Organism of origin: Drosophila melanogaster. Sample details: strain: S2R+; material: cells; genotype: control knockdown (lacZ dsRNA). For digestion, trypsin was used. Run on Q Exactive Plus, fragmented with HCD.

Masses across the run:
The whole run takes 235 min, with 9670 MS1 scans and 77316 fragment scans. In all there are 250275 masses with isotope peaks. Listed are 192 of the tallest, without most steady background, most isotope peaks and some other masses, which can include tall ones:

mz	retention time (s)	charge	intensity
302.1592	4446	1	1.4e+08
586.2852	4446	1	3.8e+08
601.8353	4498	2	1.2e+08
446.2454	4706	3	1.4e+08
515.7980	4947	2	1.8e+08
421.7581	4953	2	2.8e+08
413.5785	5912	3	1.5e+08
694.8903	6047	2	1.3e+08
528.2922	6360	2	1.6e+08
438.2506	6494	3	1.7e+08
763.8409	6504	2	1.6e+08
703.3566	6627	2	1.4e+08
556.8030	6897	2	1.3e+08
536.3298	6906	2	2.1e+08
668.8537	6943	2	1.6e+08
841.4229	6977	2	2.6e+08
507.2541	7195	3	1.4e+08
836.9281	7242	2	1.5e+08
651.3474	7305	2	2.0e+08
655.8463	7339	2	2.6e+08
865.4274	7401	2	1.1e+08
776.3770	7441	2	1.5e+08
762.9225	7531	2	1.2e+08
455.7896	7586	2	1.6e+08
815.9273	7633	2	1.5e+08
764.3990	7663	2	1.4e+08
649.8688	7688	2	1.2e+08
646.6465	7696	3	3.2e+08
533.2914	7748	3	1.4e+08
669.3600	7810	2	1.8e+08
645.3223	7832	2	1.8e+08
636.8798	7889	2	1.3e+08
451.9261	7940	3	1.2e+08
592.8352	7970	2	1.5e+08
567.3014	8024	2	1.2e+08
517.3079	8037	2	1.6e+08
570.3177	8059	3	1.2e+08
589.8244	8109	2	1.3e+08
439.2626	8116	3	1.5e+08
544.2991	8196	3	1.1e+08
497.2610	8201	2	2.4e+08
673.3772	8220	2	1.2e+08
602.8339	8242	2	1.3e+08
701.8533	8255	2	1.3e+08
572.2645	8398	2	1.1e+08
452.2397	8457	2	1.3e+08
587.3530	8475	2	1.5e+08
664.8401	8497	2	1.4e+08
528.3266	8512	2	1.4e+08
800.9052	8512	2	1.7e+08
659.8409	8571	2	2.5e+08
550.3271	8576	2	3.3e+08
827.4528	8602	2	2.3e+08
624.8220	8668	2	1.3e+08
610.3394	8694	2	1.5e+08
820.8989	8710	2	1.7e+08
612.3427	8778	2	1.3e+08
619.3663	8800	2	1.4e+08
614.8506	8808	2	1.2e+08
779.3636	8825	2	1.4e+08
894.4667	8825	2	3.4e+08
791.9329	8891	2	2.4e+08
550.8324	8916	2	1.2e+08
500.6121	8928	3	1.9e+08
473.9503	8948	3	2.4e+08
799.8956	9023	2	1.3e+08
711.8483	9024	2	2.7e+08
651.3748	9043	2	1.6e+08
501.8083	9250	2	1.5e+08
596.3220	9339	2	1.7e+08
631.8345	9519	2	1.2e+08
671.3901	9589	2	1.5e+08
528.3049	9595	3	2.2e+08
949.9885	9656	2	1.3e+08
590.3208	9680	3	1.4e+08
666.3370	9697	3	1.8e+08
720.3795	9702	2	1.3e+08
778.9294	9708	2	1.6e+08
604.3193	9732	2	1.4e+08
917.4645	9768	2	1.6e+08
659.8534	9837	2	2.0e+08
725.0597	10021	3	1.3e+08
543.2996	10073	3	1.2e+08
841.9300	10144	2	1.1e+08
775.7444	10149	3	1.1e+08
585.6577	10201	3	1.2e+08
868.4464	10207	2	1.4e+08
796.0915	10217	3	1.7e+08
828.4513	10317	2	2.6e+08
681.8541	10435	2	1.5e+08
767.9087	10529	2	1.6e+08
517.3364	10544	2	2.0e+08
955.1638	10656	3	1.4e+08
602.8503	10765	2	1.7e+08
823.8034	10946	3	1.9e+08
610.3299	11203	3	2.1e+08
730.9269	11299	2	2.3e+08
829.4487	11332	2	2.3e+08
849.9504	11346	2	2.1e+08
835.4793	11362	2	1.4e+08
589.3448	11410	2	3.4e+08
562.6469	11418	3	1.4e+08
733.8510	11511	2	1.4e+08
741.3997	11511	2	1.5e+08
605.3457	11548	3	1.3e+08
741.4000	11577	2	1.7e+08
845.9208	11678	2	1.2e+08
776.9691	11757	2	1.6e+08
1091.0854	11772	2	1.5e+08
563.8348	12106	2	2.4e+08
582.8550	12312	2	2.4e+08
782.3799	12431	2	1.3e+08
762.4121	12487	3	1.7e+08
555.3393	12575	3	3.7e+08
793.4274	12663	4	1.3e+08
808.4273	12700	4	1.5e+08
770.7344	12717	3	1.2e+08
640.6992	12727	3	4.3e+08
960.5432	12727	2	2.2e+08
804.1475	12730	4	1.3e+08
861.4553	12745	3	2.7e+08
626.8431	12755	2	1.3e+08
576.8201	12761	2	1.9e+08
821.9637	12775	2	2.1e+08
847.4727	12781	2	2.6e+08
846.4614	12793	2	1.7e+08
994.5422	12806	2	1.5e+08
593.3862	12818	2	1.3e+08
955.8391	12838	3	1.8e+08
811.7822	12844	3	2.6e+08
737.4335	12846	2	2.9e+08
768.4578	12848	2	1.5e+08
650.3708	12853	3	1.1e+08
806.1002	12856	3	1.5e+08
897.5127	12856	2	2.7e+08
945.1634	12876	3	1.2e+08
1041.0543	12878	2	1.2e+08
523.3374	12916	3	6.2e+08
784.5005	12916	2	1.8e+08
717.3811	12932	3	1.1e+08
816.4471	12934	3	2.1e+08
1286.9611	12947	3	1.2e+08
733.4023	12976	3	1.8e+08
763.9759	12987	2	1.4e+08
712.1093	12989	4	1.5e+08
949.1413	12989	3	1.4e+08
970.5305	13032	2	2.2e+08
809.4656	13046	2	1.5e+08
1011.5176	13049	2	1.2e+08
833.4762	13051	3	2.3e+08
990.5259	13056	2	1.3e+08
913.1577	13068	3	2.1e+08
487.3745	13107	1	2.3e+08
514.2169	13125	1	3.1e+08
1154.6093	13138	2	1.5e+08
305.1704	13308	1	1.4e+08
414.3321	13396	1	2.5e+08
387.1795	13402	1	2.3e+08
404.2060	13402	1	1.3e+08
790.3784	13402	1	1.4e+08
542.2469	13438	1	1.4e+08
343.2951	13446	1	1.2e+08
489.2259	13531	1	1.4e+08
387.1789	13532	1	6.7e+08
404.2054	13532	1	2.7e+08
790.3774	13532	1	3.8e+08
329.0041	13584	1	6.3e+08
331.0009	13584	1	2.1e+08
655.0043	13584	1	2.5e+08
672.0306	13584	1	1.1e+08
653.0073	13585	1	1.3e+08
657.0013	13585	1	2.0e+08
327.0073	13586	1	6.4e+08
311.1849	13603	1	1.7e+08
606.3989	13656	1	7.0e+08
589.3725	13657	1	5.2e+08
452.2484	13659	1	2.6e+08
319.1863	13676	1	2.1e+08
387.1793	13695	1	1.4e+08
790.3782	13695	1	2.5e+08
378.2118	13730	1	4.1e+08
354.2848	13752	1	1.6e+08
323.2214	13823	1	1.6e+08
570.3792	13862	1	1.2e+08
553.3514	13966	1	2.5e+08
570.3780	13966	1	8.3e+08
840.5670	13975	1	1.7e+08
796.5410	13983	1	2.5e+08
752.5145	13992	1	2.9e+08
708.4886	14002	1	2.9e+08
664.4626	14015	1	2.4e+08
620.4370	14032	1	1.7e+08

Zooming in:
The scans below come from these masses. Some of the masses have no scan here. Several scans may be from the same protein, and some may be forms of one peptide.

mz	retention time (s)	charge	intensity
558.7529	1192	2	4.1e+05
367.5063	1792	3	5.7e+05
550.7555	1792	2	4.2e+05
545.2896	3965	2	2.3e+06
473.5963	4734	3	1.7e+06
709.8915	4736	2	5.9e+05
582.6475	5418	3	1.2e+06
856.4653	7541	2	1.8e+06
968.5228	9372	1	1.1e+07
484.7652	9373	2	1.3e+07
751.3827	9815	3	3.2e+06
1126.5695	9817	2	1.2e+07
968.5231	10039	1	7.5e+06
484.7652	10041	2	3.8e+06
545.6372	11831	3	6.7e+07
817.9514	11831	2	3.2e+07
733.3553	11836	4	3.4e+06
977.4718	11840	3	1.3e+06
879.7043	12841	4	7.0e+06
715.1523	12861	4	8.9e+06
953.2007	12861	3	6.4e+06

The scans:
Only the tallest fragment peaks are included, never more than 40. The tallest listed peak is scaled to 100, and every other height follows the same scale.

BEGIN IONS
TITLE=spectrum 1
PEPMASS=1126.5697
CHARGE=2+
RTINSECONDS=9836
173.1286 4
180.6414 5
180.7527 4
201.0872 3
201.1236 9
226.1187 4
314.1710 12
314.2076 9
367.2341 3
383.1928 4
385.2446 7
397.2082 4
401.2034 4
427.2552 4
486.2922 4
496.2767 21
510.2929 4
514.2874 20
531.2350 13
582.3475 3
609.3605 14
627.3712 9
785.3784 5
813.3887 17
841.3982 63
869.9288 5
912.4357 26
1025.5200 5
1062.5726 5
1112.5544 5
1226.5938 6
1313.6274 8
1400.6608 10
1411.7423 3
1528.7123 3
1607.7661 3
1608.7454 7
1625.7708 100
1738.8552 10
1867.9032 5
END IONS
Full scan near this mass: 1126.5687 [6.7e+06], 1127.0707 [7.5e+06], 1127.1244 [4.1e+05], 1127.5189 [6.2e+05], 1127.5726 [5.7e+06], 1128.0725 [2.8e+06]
What each peak is: y3 +C(nem)QR (531.24), y6 +PNV (841.40), y7 +A (912.44), y8 +L (1025.52), y9 +S (1112.55), y10 +N (1226.59), y11 +S (1313.63), y12 +S (1400.66), y13 +Q (1528.71), y14 +P (1625.77), y14++ (813.39), y15 +L (1738.86), y15++ (869.93), y16 +E (1867.90), b2 +TV (201.12), b3 +I (314.21), b4 +A (385.24), b5 +E (514.29), b6 +L (627.37), b14 (1411.74), y14-H2O (1607.77), y14-NH3 (1608.75), b4-H2O (367.23), b5-H2O (496.28), b6-H2O (609.36), a2 (173.13), a5 (486.29), int AE (201.09), int PQ (226.12), int IAE (314.17), int IAEL (427.26)
Putative peptide: TVIAELPQSSNSLAPNVC(nem)QR - 0.99
Source protein: Cullin-associated NEDD8-dissociated protein 1 (Cand1, Q9VKY2)

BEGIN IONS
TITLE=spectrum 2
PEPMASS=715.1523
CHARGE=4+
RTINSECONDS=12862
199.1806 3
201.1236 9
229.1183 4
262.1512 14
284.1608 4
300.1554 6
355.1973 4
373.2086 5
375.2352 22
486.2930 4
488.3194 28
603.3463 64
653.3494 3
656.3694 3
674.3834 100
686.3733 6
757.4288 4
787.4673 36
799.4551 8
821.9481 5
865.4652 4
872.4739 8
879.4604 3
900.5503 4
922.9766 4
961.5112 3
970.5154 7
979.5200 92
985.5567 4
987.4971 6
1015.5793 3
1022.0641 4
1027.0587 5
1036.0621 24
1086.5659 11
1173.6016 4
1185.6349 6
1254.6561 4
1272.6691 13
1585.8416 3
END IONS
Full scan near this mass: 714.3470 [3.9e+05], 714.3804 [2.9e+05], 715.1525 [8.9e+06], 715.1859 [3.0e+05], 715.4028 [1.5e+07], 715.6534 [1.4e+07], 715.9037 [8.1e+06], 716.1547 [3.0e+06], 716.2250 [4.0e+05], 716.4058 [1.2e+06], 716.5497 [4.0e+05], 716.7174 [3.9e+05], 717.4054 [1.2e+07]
What each peak is: y2 +SR (262.15), y3 +L (375.24), y4 +L (488.32), y5 +D (603.35), y6 +A (674.38), y7 +L (787.47), y8 +I (900.55), y9 +D (1015.58), b2 +LS (201.12), b4 +TA (373.21), b5 +I (486.29), b8 +EKE (872.47), b9 +D (987.50), b10 +V (1086.57), b11 +S (1173.60), b12 +V (1272.67), b14++ +KL (757.43), b15++ +E (821.95), b16++ +S (865.47), b18++ +LD (979.52), b18+++ (653.35), b19++ +I (1036.06), b22++ +LAD (1185.63), y6-H2O (656.37), b3-H2O (284.16), b4-H2O (355.20), b12-H2O (1254.66), b18-H2O++ (970.52), b19-H2O++ (1027.06), int LD (229.12), int LAD (300.16)
Putative peptide: LSTAIEKEDVSVKLESLDILADLLSR - 0.99
Source protein: Cullin-associated NEDD8-dissociated protein 1 (Cand1, Q9VKY2)

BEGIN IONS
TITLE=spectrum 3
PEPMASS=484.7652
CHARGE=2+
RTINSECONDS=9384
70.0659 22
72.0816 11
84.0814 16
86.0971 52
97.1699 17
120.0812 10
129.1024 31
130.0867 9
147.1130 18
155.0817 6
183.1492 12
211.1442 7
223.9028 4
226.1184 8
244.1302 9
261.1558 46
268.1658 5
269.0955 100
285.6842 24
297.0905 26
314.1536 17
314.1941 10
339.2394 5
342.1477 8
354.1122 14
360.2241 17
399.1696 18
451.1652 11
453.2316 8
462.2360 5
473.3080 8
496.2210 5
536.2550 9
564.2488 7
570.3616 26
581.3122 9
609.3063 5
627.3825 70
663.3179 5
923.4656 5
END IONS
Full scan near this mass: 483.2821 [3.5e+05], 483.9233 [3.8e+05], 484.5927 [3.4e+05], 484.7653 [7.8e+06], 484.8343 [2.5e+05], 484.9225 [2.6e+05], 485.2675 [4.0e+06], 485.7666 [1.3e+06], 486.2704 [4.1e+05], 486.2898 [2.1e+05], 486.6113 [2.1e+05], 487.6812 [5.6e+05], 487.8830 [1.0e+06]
What each peak is: y1 +K (147.11), y2 +N (261.16), y3 +V (360.22), y4 +L (473.31), y5 +P (570.36), y5++ (285.68), y6 +G (627.38), y6++ (314.19), b2 +C(nem)L (342.15), b3 +G (399.17), b4 +P (496.22), b5 +L (609.31), y1-H2O (129.10), y1-NH3 (130.09), y2-NH3 (244.13), a2 (314.15), a5 (581.31), int GP (155.08), int PL-CO (183.15), int PL (211.14), int LGP (268.17), imm. P (70.07), imm. V (72.08), imm. K-NH3 (84.08), imm. L/I (86.10)
Putative peptide: C(nem)LGPLVNK - 0.99
Source protein: Cullin-associated NEDD8-dissociated protein 1 (Cand1, Q9VKY2)

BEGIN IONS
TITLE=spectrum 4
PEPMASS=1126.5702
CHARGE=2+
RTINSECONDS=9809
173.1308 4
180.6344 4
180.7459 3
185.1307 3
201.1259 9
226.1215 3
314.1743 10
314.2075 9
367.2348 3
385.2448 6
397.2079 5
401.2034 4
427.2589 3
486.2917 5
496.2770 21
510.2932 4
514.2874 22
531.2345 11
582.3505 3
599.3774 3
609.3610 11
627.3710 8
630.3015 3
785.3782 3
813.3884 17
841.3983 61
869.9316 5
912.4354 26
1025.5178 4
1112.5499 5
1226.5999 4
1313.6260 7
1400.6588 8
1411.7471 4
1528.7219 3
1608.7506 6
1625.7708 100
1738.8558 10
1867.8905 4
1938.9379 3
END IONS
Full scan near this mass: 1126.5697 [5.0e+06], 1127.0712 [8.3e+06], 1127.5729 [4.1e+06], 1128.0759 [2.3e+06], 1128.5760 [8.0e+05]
The same precursor as scan 1 and at about the same time. Shared peaks include that scan's y11, y12, y13, y14, y14++, y15, y15++ and y16.
What each peak is: y3 +C(nem)QR (531.23), y4 +V (630.30), y6 +PN (841.40), y7 +A (912.44), y8 +L (1025.52), y9 +S (1112.55), y10 +N (1226.60), y11 +S (1313.63), y12 +S (1400.66), y13 +Q (1528.72), y14 +P (1625.77), y14++ (813.39), y15 +L (1738.86), y15++ (869.93), y16 +E (1867.89), y17 +A (1938.94), b2 +TV (201.13), b3 +I (314.21), b4 +A (385.24), b5 +E (514.29), b6 +L (627.37), b14 (1411.75), y14-NH3 (1608.75), b4-H2O (367.23), b5-H2O (496.28), b6-H2O (609.36), a2 (173.13), a5 (486.29), a6 (599.38)
Putative peptide: TVIAELPQSSNSLAPNVC(nem)QR - 0.99
Source protein: Cullin-associated NEDD8-dissociated protein 1 (Cand1, Q9VKY2)

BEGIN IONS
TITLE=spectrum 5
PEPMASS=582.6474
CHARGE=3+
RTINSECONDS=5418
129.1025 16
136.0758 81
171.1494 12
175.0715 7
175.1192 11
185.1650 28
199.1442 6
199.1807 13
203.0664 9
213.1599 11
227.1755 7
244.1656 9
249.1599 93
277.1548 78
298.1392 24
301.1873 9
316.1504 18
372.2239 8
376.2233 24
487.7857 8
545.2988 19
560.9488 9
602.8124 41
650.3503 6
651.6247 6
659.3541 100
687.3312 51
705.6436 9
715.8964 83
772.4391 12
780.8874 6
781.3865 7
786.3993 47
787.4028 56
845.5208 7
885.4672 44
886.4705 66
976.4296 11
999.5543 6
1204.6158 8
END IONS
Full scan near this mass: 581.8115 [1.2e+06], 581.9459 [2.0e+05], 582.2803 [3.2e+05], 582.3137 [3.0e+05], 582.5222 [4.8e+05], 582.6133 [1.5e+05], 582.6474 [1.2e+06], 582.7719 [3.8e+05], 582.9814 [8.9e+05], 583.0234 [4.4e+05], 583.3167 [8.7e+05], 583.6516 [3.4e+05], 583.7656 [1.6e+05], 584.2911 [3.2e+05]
What each peak is: y1 +R (175.12), y7 (845.52), y8++ +E (487.79), y9++ +D (545.30), y10 +D (1204.62), y10++ (602.81), y11++ +L (659.35), y12++ +I (715.90), y13++ +I (772.44), b2 +DS (203.07), b3 +I (316.15), y11-H2O++ (650.35), b3-H2O (298.14), a2 (175.07), int VV-CO (171.15), int VV (199.14), int II-CO (199.18), int II (227.18)
Putative peptide: DSIILDDESEKKVVR - 0.99
Source protein: Cullin-associated NEDD8-dissociated protein 1 (Cand1, Q9VKY2)
Another precursor seems to contribute: YLVVGEEAGPK [z=2] - y2 (244.17), b2 (277.15), y3 (301.19), y4 (372.22), b3 (376.22), y7 (687.33), y8 (786.40), y9 (885.47)

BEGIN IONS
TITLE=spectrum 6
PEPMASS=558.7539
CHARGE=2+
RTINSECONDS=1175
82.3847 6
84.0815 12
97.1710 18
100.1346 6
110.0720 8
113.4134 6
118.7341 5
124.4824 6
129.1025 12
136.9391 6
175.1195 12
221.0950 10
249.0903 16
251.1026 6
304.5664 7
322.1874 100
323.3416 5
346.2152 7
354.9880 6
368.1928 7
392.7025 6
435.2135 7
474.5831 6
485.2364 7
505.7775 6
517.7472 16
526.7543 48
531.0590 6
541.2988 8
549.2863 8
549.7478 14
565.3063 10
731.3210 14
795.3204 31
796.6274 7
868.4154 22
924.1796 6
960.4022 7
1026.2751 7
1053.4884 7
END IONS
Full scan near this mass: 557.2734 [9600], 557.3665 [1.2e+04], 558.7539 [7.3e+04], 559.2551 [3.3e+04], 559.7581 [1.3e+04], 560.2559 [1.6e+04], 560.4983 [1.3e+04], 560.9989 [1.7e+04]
What each peak is: y1 +R (175.12), y2 +F (322.19), y4 +KD (565.31), y7 +STD (868.42), y8++ +T (485.24), b2 +M(ox)T (249.09), b7 (795.32), b7-CH4SO (731.32), a2 (221.10), p-CH4SO++ (526.75), p-H2O++ (549.75), imm. K-NH3 (84.08)
Putative peptide: M(ox)TSTDKDFR - 0.99
Source protein: Cullin-associated NEDD8-dissociated protein 1 (Cand1, Q9VKY2)

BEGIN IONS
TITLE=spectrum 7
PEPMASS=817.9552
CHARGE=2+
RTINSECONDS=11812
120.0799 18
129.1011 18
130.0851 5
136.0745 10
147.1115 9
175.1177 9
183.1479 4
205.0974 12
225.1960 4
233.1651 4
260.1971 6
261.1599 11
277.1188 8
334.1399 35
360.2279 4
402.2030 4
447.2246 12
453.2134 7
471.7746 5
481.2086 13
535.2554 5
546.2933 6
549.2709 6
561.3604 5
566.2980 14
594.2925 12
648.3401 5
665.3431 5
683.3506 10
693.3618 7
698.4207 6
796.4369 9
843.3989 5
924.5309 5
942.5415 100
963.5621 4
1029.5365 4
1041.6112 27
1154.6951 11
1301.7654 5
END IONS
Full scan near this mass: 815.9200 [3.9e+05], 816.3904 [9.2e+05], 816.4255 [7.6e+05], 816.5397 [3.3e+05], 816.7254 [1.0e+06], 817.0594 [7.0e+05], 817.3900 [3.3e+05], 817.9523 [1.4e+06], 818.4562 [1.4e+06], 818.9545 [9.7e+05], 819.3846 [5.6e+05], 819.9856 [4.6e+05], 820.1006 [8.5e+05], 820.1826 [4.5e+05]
What each peak is: y1 +K (147.11), y2 +L (260.20), y5 +STI (561.36), y6 +H (698.42), y8 +PF (942.54), y8++ (471.77), y9 +V (1041.61), y10 +L (1154.70), y11 +F (1301.77), b2 +FG (205.10), b3 +E (334.14), b4 +F (481.21), b5 +L (594.29), b6 +V (693.36), y1-H2O (129.10), y1-NH3 (130.09), y8-H2O (924.53), a4 (453.21), a5 (566.30), int FL-CO (233.17), int FL (261.16), int EF (277.12), int FLV (360.23), int GEFL (447.22), int PFHSTI (683.35), imm. F (120.08)
Putative peptide: FGEFLVPFHSTILK - 0.90
Source protein: Cullin-associated NEDD8-dissociated protein 1 (Cand1, Q9VKY2)

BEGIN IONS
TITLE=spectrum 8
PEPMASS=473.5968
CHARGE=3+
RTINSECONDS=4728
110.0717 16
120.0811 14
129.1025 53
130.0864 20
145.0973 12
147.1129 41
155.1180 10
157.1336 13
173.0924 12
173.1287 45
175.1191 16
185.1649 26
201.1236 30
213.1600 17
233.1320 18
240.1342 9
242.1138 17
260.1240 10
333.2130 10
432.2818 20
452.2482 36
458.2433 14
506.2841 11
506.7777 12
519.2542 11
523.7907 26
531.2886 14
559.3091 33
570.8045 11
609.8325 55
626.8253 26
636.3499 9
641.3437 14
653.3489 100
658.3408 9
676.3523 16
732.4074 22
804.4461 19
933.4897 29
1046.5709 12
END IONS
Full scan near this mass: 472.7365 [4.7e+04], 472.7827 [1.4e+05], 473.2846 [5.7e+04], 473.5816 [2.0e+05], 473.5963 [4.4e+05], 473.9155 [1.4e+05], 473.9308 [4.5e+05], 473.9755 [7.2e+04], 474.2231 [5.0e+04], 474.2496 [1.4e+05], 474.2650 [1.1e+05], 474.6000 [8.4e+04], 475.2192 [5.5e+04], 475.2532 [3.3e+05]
What each peak is: y1 +K (147.11), y3 +SV (333.21), y4 +V (432.28), y6 +ED (676.35), y7 +K (804.45), y8 +E (933.49), y9 +I (1046.57), y9++ (523.79), y10++ +A (559.31), y11++ +T (609.83), y12++ +S (653.35), b2 +LS (201.12), y1-H2O (129.10), y1-NH3 (130.09), y6-H2O (658.34), y8-H2O++ (458.24), a2 (173.13), int TA-CO (145.10), int TA (173.09), int STA-H2O (242.11), int STA (260.12)
Putative peptide: LSTAIEKEDVSVK - 0.99
Source protein: Cullin-associated NEDD8-dissociated protein 1 (Cand1, Q9VKY2)

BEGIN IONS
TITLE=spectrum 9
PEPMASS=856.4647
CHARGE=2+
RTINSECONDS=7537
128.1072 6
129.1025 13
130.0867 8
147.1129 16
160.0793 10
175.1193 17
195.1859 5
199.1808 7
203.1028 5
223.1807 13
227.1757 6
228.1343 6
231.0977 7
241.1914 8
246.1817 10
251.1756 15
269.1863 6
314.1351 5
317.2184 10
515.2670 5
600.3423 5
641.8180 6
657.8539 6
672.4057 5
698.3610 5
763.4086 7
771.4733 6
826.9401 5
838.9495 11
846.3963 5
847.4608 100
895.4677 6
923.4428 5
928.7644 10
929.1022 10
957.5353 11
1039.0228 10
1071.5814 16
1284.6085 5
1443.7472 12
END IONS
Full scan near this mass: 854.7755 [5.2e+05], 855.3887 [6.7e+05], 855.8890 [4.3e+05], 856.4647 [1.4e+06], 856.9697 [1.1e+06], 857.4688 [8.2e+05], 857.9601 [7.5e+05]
What each peak is: y1 +K (147.11), y2 +V (246.18), y3 +A (317.22), y6 +QNL (672.41), y7 +V (771.47), y9 +GE (957.54), y10 +N (1071.58), y11++ +K (600.34), y12++ +D (657.85), y13 +E (1443.75), b2 +(ac)-LL (269.19), b11++ (641.82), b12++ +L (698.36), y1-H2O (129.10), y1-NH3 (130.09), b2-H2O (251.18), b8-H2O (923.44), a1 (128.11), a2 (241.19), p-H2O++ (847.46), int VQ (228.13)
Putative peptide: (ac)-LLEDKNGEVQNLAVK - 0.80
Source protein: Cullin-associated NEDD8-dissociated protein 1 (Cand1, Q9VKY2), if the peptide is right

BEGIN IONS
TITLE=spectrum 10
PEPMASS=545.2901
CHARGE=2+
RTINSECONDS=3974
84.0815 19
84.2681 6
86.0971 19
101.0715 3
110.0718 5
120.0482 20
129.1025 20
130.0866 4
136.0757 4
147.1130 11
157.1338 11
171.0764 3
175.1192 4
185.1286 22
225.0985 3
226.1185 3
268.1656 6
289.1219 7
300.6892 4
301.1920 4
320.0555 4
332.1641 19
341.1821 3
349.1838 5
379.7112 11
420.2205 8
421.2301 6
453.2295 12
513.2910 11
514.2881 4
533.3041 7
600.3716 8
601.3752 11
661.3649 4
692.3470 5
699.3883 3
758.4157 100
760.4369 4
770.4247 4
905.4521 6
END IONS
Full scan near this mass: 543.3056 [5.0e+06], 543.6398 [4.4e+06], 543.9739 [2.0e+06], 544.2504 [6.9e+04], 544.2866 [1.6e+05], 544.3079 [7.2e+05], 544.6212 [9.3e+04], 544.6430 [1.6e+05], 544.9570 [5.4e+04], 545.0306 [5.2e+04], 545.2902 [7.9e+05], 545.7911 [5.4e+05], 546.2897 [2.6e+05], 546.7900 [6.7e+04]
What each peak is: y1 +R (175.12), y3 +SS (349.18), y4 +A (420.22), y5 +L (533.30), y6 +Q (661.36), y7 +P (758.42), y7++ (379.71), y8 +M(ox) (905.45), y8++ (453.23), b2 +AL (185.13), b3 +M(ox) (332.16), y8-CH4SO++ (421.23), b3-CH4SO (268.17), a2 (157.13), p-CH4SO++ (513.29), int PQ (226.12), imm. L/I (86.10), imm. Q (101.07)
Putative peptide: ALM(ox)PQLASSR - 0.99
Source protein: Cullin-associated NEDD8-dissociated protein 1 (Cand1, Q9VKY2)

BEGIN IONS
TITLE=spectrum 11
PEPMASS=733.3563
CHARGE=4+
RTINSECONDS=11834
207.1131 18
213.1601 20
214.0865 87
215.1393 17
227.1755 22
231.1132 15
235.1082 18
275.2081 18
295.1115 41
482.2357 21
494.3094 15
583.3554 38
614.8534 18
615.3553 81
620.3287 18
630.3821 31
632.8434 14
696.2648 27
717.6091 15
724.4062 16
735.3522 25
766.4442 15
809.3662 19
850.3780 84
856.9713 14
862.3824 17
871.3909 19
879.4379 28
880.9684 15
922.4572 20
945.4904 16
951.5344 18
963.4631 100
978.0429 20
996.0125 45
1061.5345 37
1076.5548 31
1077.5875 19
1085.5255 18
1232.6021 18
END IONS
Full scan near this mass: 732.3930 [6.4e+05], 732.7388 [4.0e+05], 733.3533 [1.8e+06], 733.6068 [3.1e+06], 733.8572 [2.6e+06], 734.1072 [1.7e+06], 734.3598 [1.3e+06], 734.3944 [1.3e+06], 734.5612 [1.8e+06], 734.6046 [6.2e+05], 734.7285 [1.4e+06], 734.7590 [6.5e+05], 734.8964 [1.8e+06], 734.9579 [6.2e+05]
What each peak is: y2 +KK (275.21), y5 +ESE (620.33), y6 +D (735.35), y7 +D (850.38), y8 +L (963.46), y8++ (482.24), y9 +I (1076.55), y15++ (880.97), y16++ +E (945.49), y17++ +T (996.01), y18++ +M (1061.53), y21++ +NDL (1232.60), y23+++ +AT (879.44), b2 +FM(ox) (295.11), b6 (696.26), b15++ (871.39), b2-CH4SO (231.11), b15-H2O++ (862.38), int II (227.18)
Putative peptide: FM(ox)ATNDLMTELQKDSIILDDESEKK - 0.99
Source protein: Cullin-associated NEDD8-dissociated protein 1 (Cand1, Q9VKY2)

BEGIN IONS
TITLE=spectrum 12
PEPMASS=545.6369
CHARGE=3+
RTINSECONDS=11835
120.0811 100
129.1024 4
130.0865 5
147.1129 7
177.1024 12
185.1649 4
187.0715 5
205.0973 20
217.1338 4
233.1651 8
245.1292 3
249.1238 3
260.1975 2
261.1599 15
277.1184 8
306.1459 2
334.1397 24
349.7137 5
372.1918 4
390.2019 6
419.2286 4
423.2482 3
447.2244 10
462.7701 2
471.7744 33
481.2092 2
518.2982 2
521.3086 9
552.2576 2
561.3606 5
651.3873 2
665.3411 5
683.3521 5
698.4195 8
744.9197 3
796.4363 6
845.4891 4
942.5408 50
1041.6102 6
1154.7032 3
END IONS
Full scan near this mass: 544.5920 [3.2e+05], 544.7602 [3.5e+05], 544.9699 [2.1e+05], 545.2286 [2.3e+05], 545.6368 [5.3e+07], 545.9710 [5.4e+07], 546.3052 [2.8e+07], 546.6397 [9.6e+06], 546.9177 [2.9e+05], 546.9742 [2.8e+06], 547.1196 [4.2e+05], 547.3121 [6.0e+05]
The same neutral mass as scan 7, at another charge and at about the same time. Shared peaks include that scan's y1, y2, y5, y6, y8, y8++, y9 and y10.
What each peak is: y1 +K (147.11), y2 +L (260.20), y5 +STI (561.36), y6 +H (698.42), y6++ (349.71), y7 +F (845.49), y7++ (423.25), y8 +P (942.54), y8++ (471.77), y9 +V (1041.61), y9++ (521.31), y10 +L (1154.70), y11++ +F (651.39), b2 +FG (205.10), b3 +E (334.14), b4 +F (481.21), y1-H2O (129.10), y1-NH3 (130.09), y8-H2O++ (462.77), a2 (177.10), a3 (306.15), int GE (187.07), int PF-CO (217.13), int FL-CO (233.17), int PF (245.13), int EF-CO (249.12), int FL (261.16), int EF (277.12), int EFL-H2O (372.19), int EFL (390.20), int GEFL (447.22), int PFHSTI (683.35), imm. F (120.08)
Putative peptide: FGEFLVPFHSTILK - 0.99
Source protein: Cullin-associated NEDD8-dissociated protein 1 (Cand1, Q9VKY2)

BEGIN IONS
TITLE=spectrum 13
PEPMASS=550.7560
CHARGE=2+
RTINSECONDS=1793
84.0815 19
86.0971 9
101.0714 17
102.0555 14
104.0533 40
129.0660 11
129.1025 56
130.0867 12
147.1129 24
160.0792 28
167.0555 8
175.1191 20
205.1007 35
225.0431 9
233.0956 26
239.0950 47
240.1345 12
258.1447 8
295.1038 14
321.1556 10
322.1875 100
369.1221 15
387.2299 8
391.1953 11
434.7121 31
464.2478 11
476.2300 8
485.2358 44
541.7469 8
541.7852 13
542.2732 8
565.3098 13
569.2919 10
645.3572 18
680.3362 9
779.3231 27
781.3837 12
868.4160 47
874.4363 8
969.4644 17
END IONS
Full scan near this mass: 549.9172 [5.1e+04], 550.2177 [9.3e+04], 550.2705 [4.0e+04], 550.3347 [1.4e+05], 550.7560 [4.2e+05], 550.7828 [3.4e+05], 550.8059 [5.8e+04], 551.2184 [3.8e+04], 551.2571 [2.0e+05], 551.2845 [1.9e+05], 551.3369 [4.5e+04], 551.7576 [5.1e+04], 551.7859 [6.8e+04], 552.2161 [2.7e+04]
Relative to scan 6, the neutral mass is about 16.00 Da lighter. Shared peaks include that scan's y1, y2, y4, y7 and y8++. Moved by the same mass: scan 6's b2 to 233.10, b7 to 779.32.
What each peak is: y1 +R (175.12), y2 +F (322.19), y4 +KD (565.31), y5 +D (680.34), y6 +T (781.38), y6++ (391.20), y7 +S (868.42), y7++ (434.71), y8 +T (969.46), y8++ (485.24), b2 +MT (233.10), b7 (779.32), y8-H2O++ (476.23), a2 (205.10), p-H2O++ (541.75), imm. K-NH3 (84.08), imm. M (104.05)
Putative peptide: MTSTDKDFR - 0.99
Source protein: Cullin-associated NEDD8-dissociated protein 1 (Cand1, Q9VKY2)

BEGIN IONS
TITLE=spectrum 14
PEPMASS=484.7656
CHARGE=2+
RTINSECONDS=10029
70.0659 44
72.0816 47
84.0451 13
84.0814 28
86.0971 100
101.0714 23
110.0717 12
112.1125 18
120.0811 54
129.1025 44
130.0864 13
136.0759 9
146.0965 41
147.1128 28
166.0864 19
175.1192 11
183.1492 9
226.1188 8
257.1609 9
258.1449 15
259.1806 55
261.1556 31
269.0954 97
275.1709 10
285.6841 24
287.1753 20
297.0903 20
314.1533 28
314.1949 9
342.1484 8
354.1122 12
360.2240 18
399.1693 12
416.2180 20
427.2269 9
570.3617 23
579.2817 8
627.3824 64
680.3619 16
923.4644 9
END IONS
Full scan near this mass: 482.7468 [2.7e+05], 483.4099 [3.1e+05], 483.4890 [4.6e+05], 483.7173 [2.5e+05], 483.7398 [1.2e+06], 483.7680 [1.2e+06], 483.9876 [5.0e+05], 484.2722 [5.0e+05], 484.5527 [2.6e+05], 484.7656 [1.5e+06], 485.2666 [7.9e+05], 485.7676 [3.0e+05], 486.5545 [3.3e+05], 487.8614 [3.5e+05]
Same precursor as scan 3, but 11 min later. Shared peaks include scan 3's b3, y1, y2, y3, y5, y5++, y6 and y6++.
What each peak is: y1 +K (147.11), y2 +N (261.16), y3 +V (360.22), y5 +PL (570.36), y5++ (285.68), y6 +G (627.38), y6++ (314.19), b2 +C(nem)L (342.15), b3 +G (399.17), y1-H2O (129.10), y1-NH3 (130.09), a2 (314.15), imm. P (70.07), imm. V (72.08), imm. K-NH3 (84.08), imm. L/I (86.10)
Putative peptide: C(nem)LGPLVNK - 0.99
Source protein: Cullin-associated NEDD8-dissociated protein 1 (Cand1, Q9VKY2)

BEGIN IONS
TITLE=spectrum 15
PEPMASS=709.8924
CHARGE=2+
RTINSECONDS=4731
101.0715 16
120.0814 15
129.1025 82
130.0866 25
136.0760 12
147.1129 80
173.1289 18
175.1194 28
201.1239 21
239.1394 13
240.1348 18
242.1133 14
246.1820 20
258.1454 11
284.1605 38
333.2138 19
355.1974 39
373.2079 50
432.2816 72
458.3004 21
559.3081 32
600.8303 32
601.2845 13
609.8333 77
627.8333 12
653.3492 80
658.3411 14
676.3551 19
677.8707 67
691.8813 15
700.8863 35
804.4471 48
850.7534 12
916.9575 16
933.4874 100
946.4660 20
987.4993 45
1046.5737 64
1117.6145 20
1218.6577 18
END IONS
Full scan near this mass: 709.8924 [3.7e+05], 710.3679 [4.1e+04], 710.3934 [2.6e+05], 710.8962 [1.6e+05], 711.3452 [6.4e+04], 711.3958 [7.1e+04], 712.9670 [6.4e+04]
The same neutral mass as scan 8, in a different charge state and at about the same time. Shared peaks include that scan's y4, y6, y7, y8, y9, y10++, y11++ and y12++.
What each peak is: y1 +K (147.11), y2 +V (246.18), y3 +S (333.21), y4 +V (432.28), y6 +ED (676.36), y7 +K (804.45), y8 +E (933.49), y9 +I (1046.57), y10 +A (1117.61), y10++ (559.31), y11 +T (1218.66), y11++ (609.83), y12++ +S (653.35), b2 +LS (201.12), b4 +TA (373.21), b9 (987.50), y1-H2O (129.10), y1-NH3 (130.09), y6-H2O (658.34), y11-H2O++ (600.83), b3-H2O (284.16), b4-H2O (355.20), b12-H2O++ (627.83), a2 (173.13), p-H2O++ (700.89), int EK-H2O (240.13), int EK (258.15)
Putative peptide: LSTAIEKEDVSVK - 0.99
Source protein: Cullin-associated NEDD8-dissociated protein 1 (Cand1, Q9VKY2)

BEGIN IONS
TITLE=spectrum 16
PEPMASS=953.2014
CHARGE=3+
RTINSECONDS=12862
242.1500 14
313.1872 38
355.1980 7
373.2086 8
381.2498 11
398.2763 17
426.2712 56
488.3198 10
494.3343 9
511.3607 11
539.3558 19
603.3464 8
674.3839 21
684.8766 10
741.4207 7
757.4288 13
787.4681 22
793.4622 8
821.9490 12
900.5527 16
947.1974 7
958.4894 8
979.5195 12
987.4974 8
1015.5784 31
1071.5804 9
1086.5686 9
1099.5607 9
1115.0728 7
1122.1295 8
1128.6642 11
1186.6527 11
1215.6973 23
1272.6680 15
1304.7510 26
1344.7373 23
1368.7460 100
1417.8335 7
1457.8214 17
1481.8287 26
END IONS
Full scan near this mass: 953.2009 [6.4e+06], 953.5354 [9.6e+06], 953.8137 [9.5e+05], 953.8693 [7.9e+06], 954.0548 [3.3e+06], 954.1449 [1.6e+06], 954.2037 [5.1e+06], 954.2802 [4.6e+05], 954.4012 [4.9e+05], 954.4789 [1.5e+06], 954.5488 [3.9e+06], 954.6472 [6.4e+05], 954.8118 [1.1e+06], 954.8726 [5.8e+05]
The same neutral mass as scan 2, in a different charge state and at about the same time. The peaks in common include that scan's b15++, b18++, y4, y5, y6, y7, y8 and y9.
What each peak is: y4 (488.32), y5 +D (603.35), y6 +A (674.38), y7 +L (787.47), y8 +I (900.55), y9 +D (1015.58), y10 +L (1128.66), y11 +S (1215.70), y12 +E (1344.74), y13 +L (1457.82), y14++ +K (793.46), y20++ (1122.13), y21++ +E (1186.65), b4 (373.21), b9 (987.50), b10 +V (1086.57), b12 +SV (1272.67), b14++ +KL (757.43), b15++ +E (821.95), b18++ +SLD (979.52), b4-H2O (355.20), p-H2O+++ (947.20)
Putative peptide: LSTAIEKEDVSVKLESLDILADLLSR - 0.99
Source protein: Cullin-associated NEDD8-dissociated protein 1 (Cand1, Q9VKY2)

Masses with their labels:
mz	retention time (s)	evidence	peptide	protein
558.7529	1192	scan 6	M(ox)TSTDKDFR	Cand1
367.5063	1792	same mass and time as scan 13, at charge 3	MTSTDKDFR	Cand1
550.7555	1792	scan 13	MTSTDKDFR	Cand1
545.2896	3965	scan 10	ALM(ox)PQLASSR	Cand1
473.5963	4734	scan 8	LSTAIEKEDVSVK	Cand1
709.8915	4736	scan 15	LSTAIEKEDVSVK	Cand1
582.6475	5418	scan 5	DSIILDDESEKKVVR	Cand1
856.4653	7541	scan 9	(ac)-LLEDKNGEVQNLAVK (uncertain)	Cand1, if the peptide is right
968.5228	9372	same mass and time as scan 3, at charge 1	C(nem)LGPLVNK	Cand1
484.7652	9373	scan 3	C(nem)LGPLVNK	Cand1
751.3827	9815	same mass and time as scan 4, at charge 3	TVIAELPQSSNSLAPNVC(nem)QR	Cand1
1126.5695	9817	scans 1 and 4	TVIAELPQSSNSLAPNVC(nem)QR	Cand1
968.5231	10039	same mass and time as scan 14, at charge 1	C(nem)LGPLVNK	Cand1
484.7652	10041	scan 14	C(nem)LGPLVNK	Cand1
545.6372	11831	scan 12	FGEFLVPFHSTILK	Cand1
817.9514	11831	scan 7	FGEFLVPFHSTILK	Cand1
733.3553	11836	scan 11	FM(ox)ATNDLMTELQKDSIILDDESEKK	Cand1
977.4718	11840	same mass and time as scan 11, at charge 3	FM(ox)ATNDLMTELQKDSIILDDESEKK	Cand1
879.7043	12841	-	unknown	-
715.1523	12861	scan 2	LSTAIEKEDVSVKLESLDILADLLSR	Cand1
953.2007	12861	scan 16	LSTAIEKEDVSVKLESLDILADLLSR	Cand1

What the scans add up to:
- Scans 1, 2, 3, 4, 5, 6, 7, 8, 10, 11, 12, 13, 14, 15 and 16: 9 peptides of Cullin-associated NEDD8-dissociated protein 1 (Cand1, Q9VKY2). These scans cover residues 16-52, 72-79, 113-132 and 137-186 of its 1248 residues. Scan 9 may belong here too.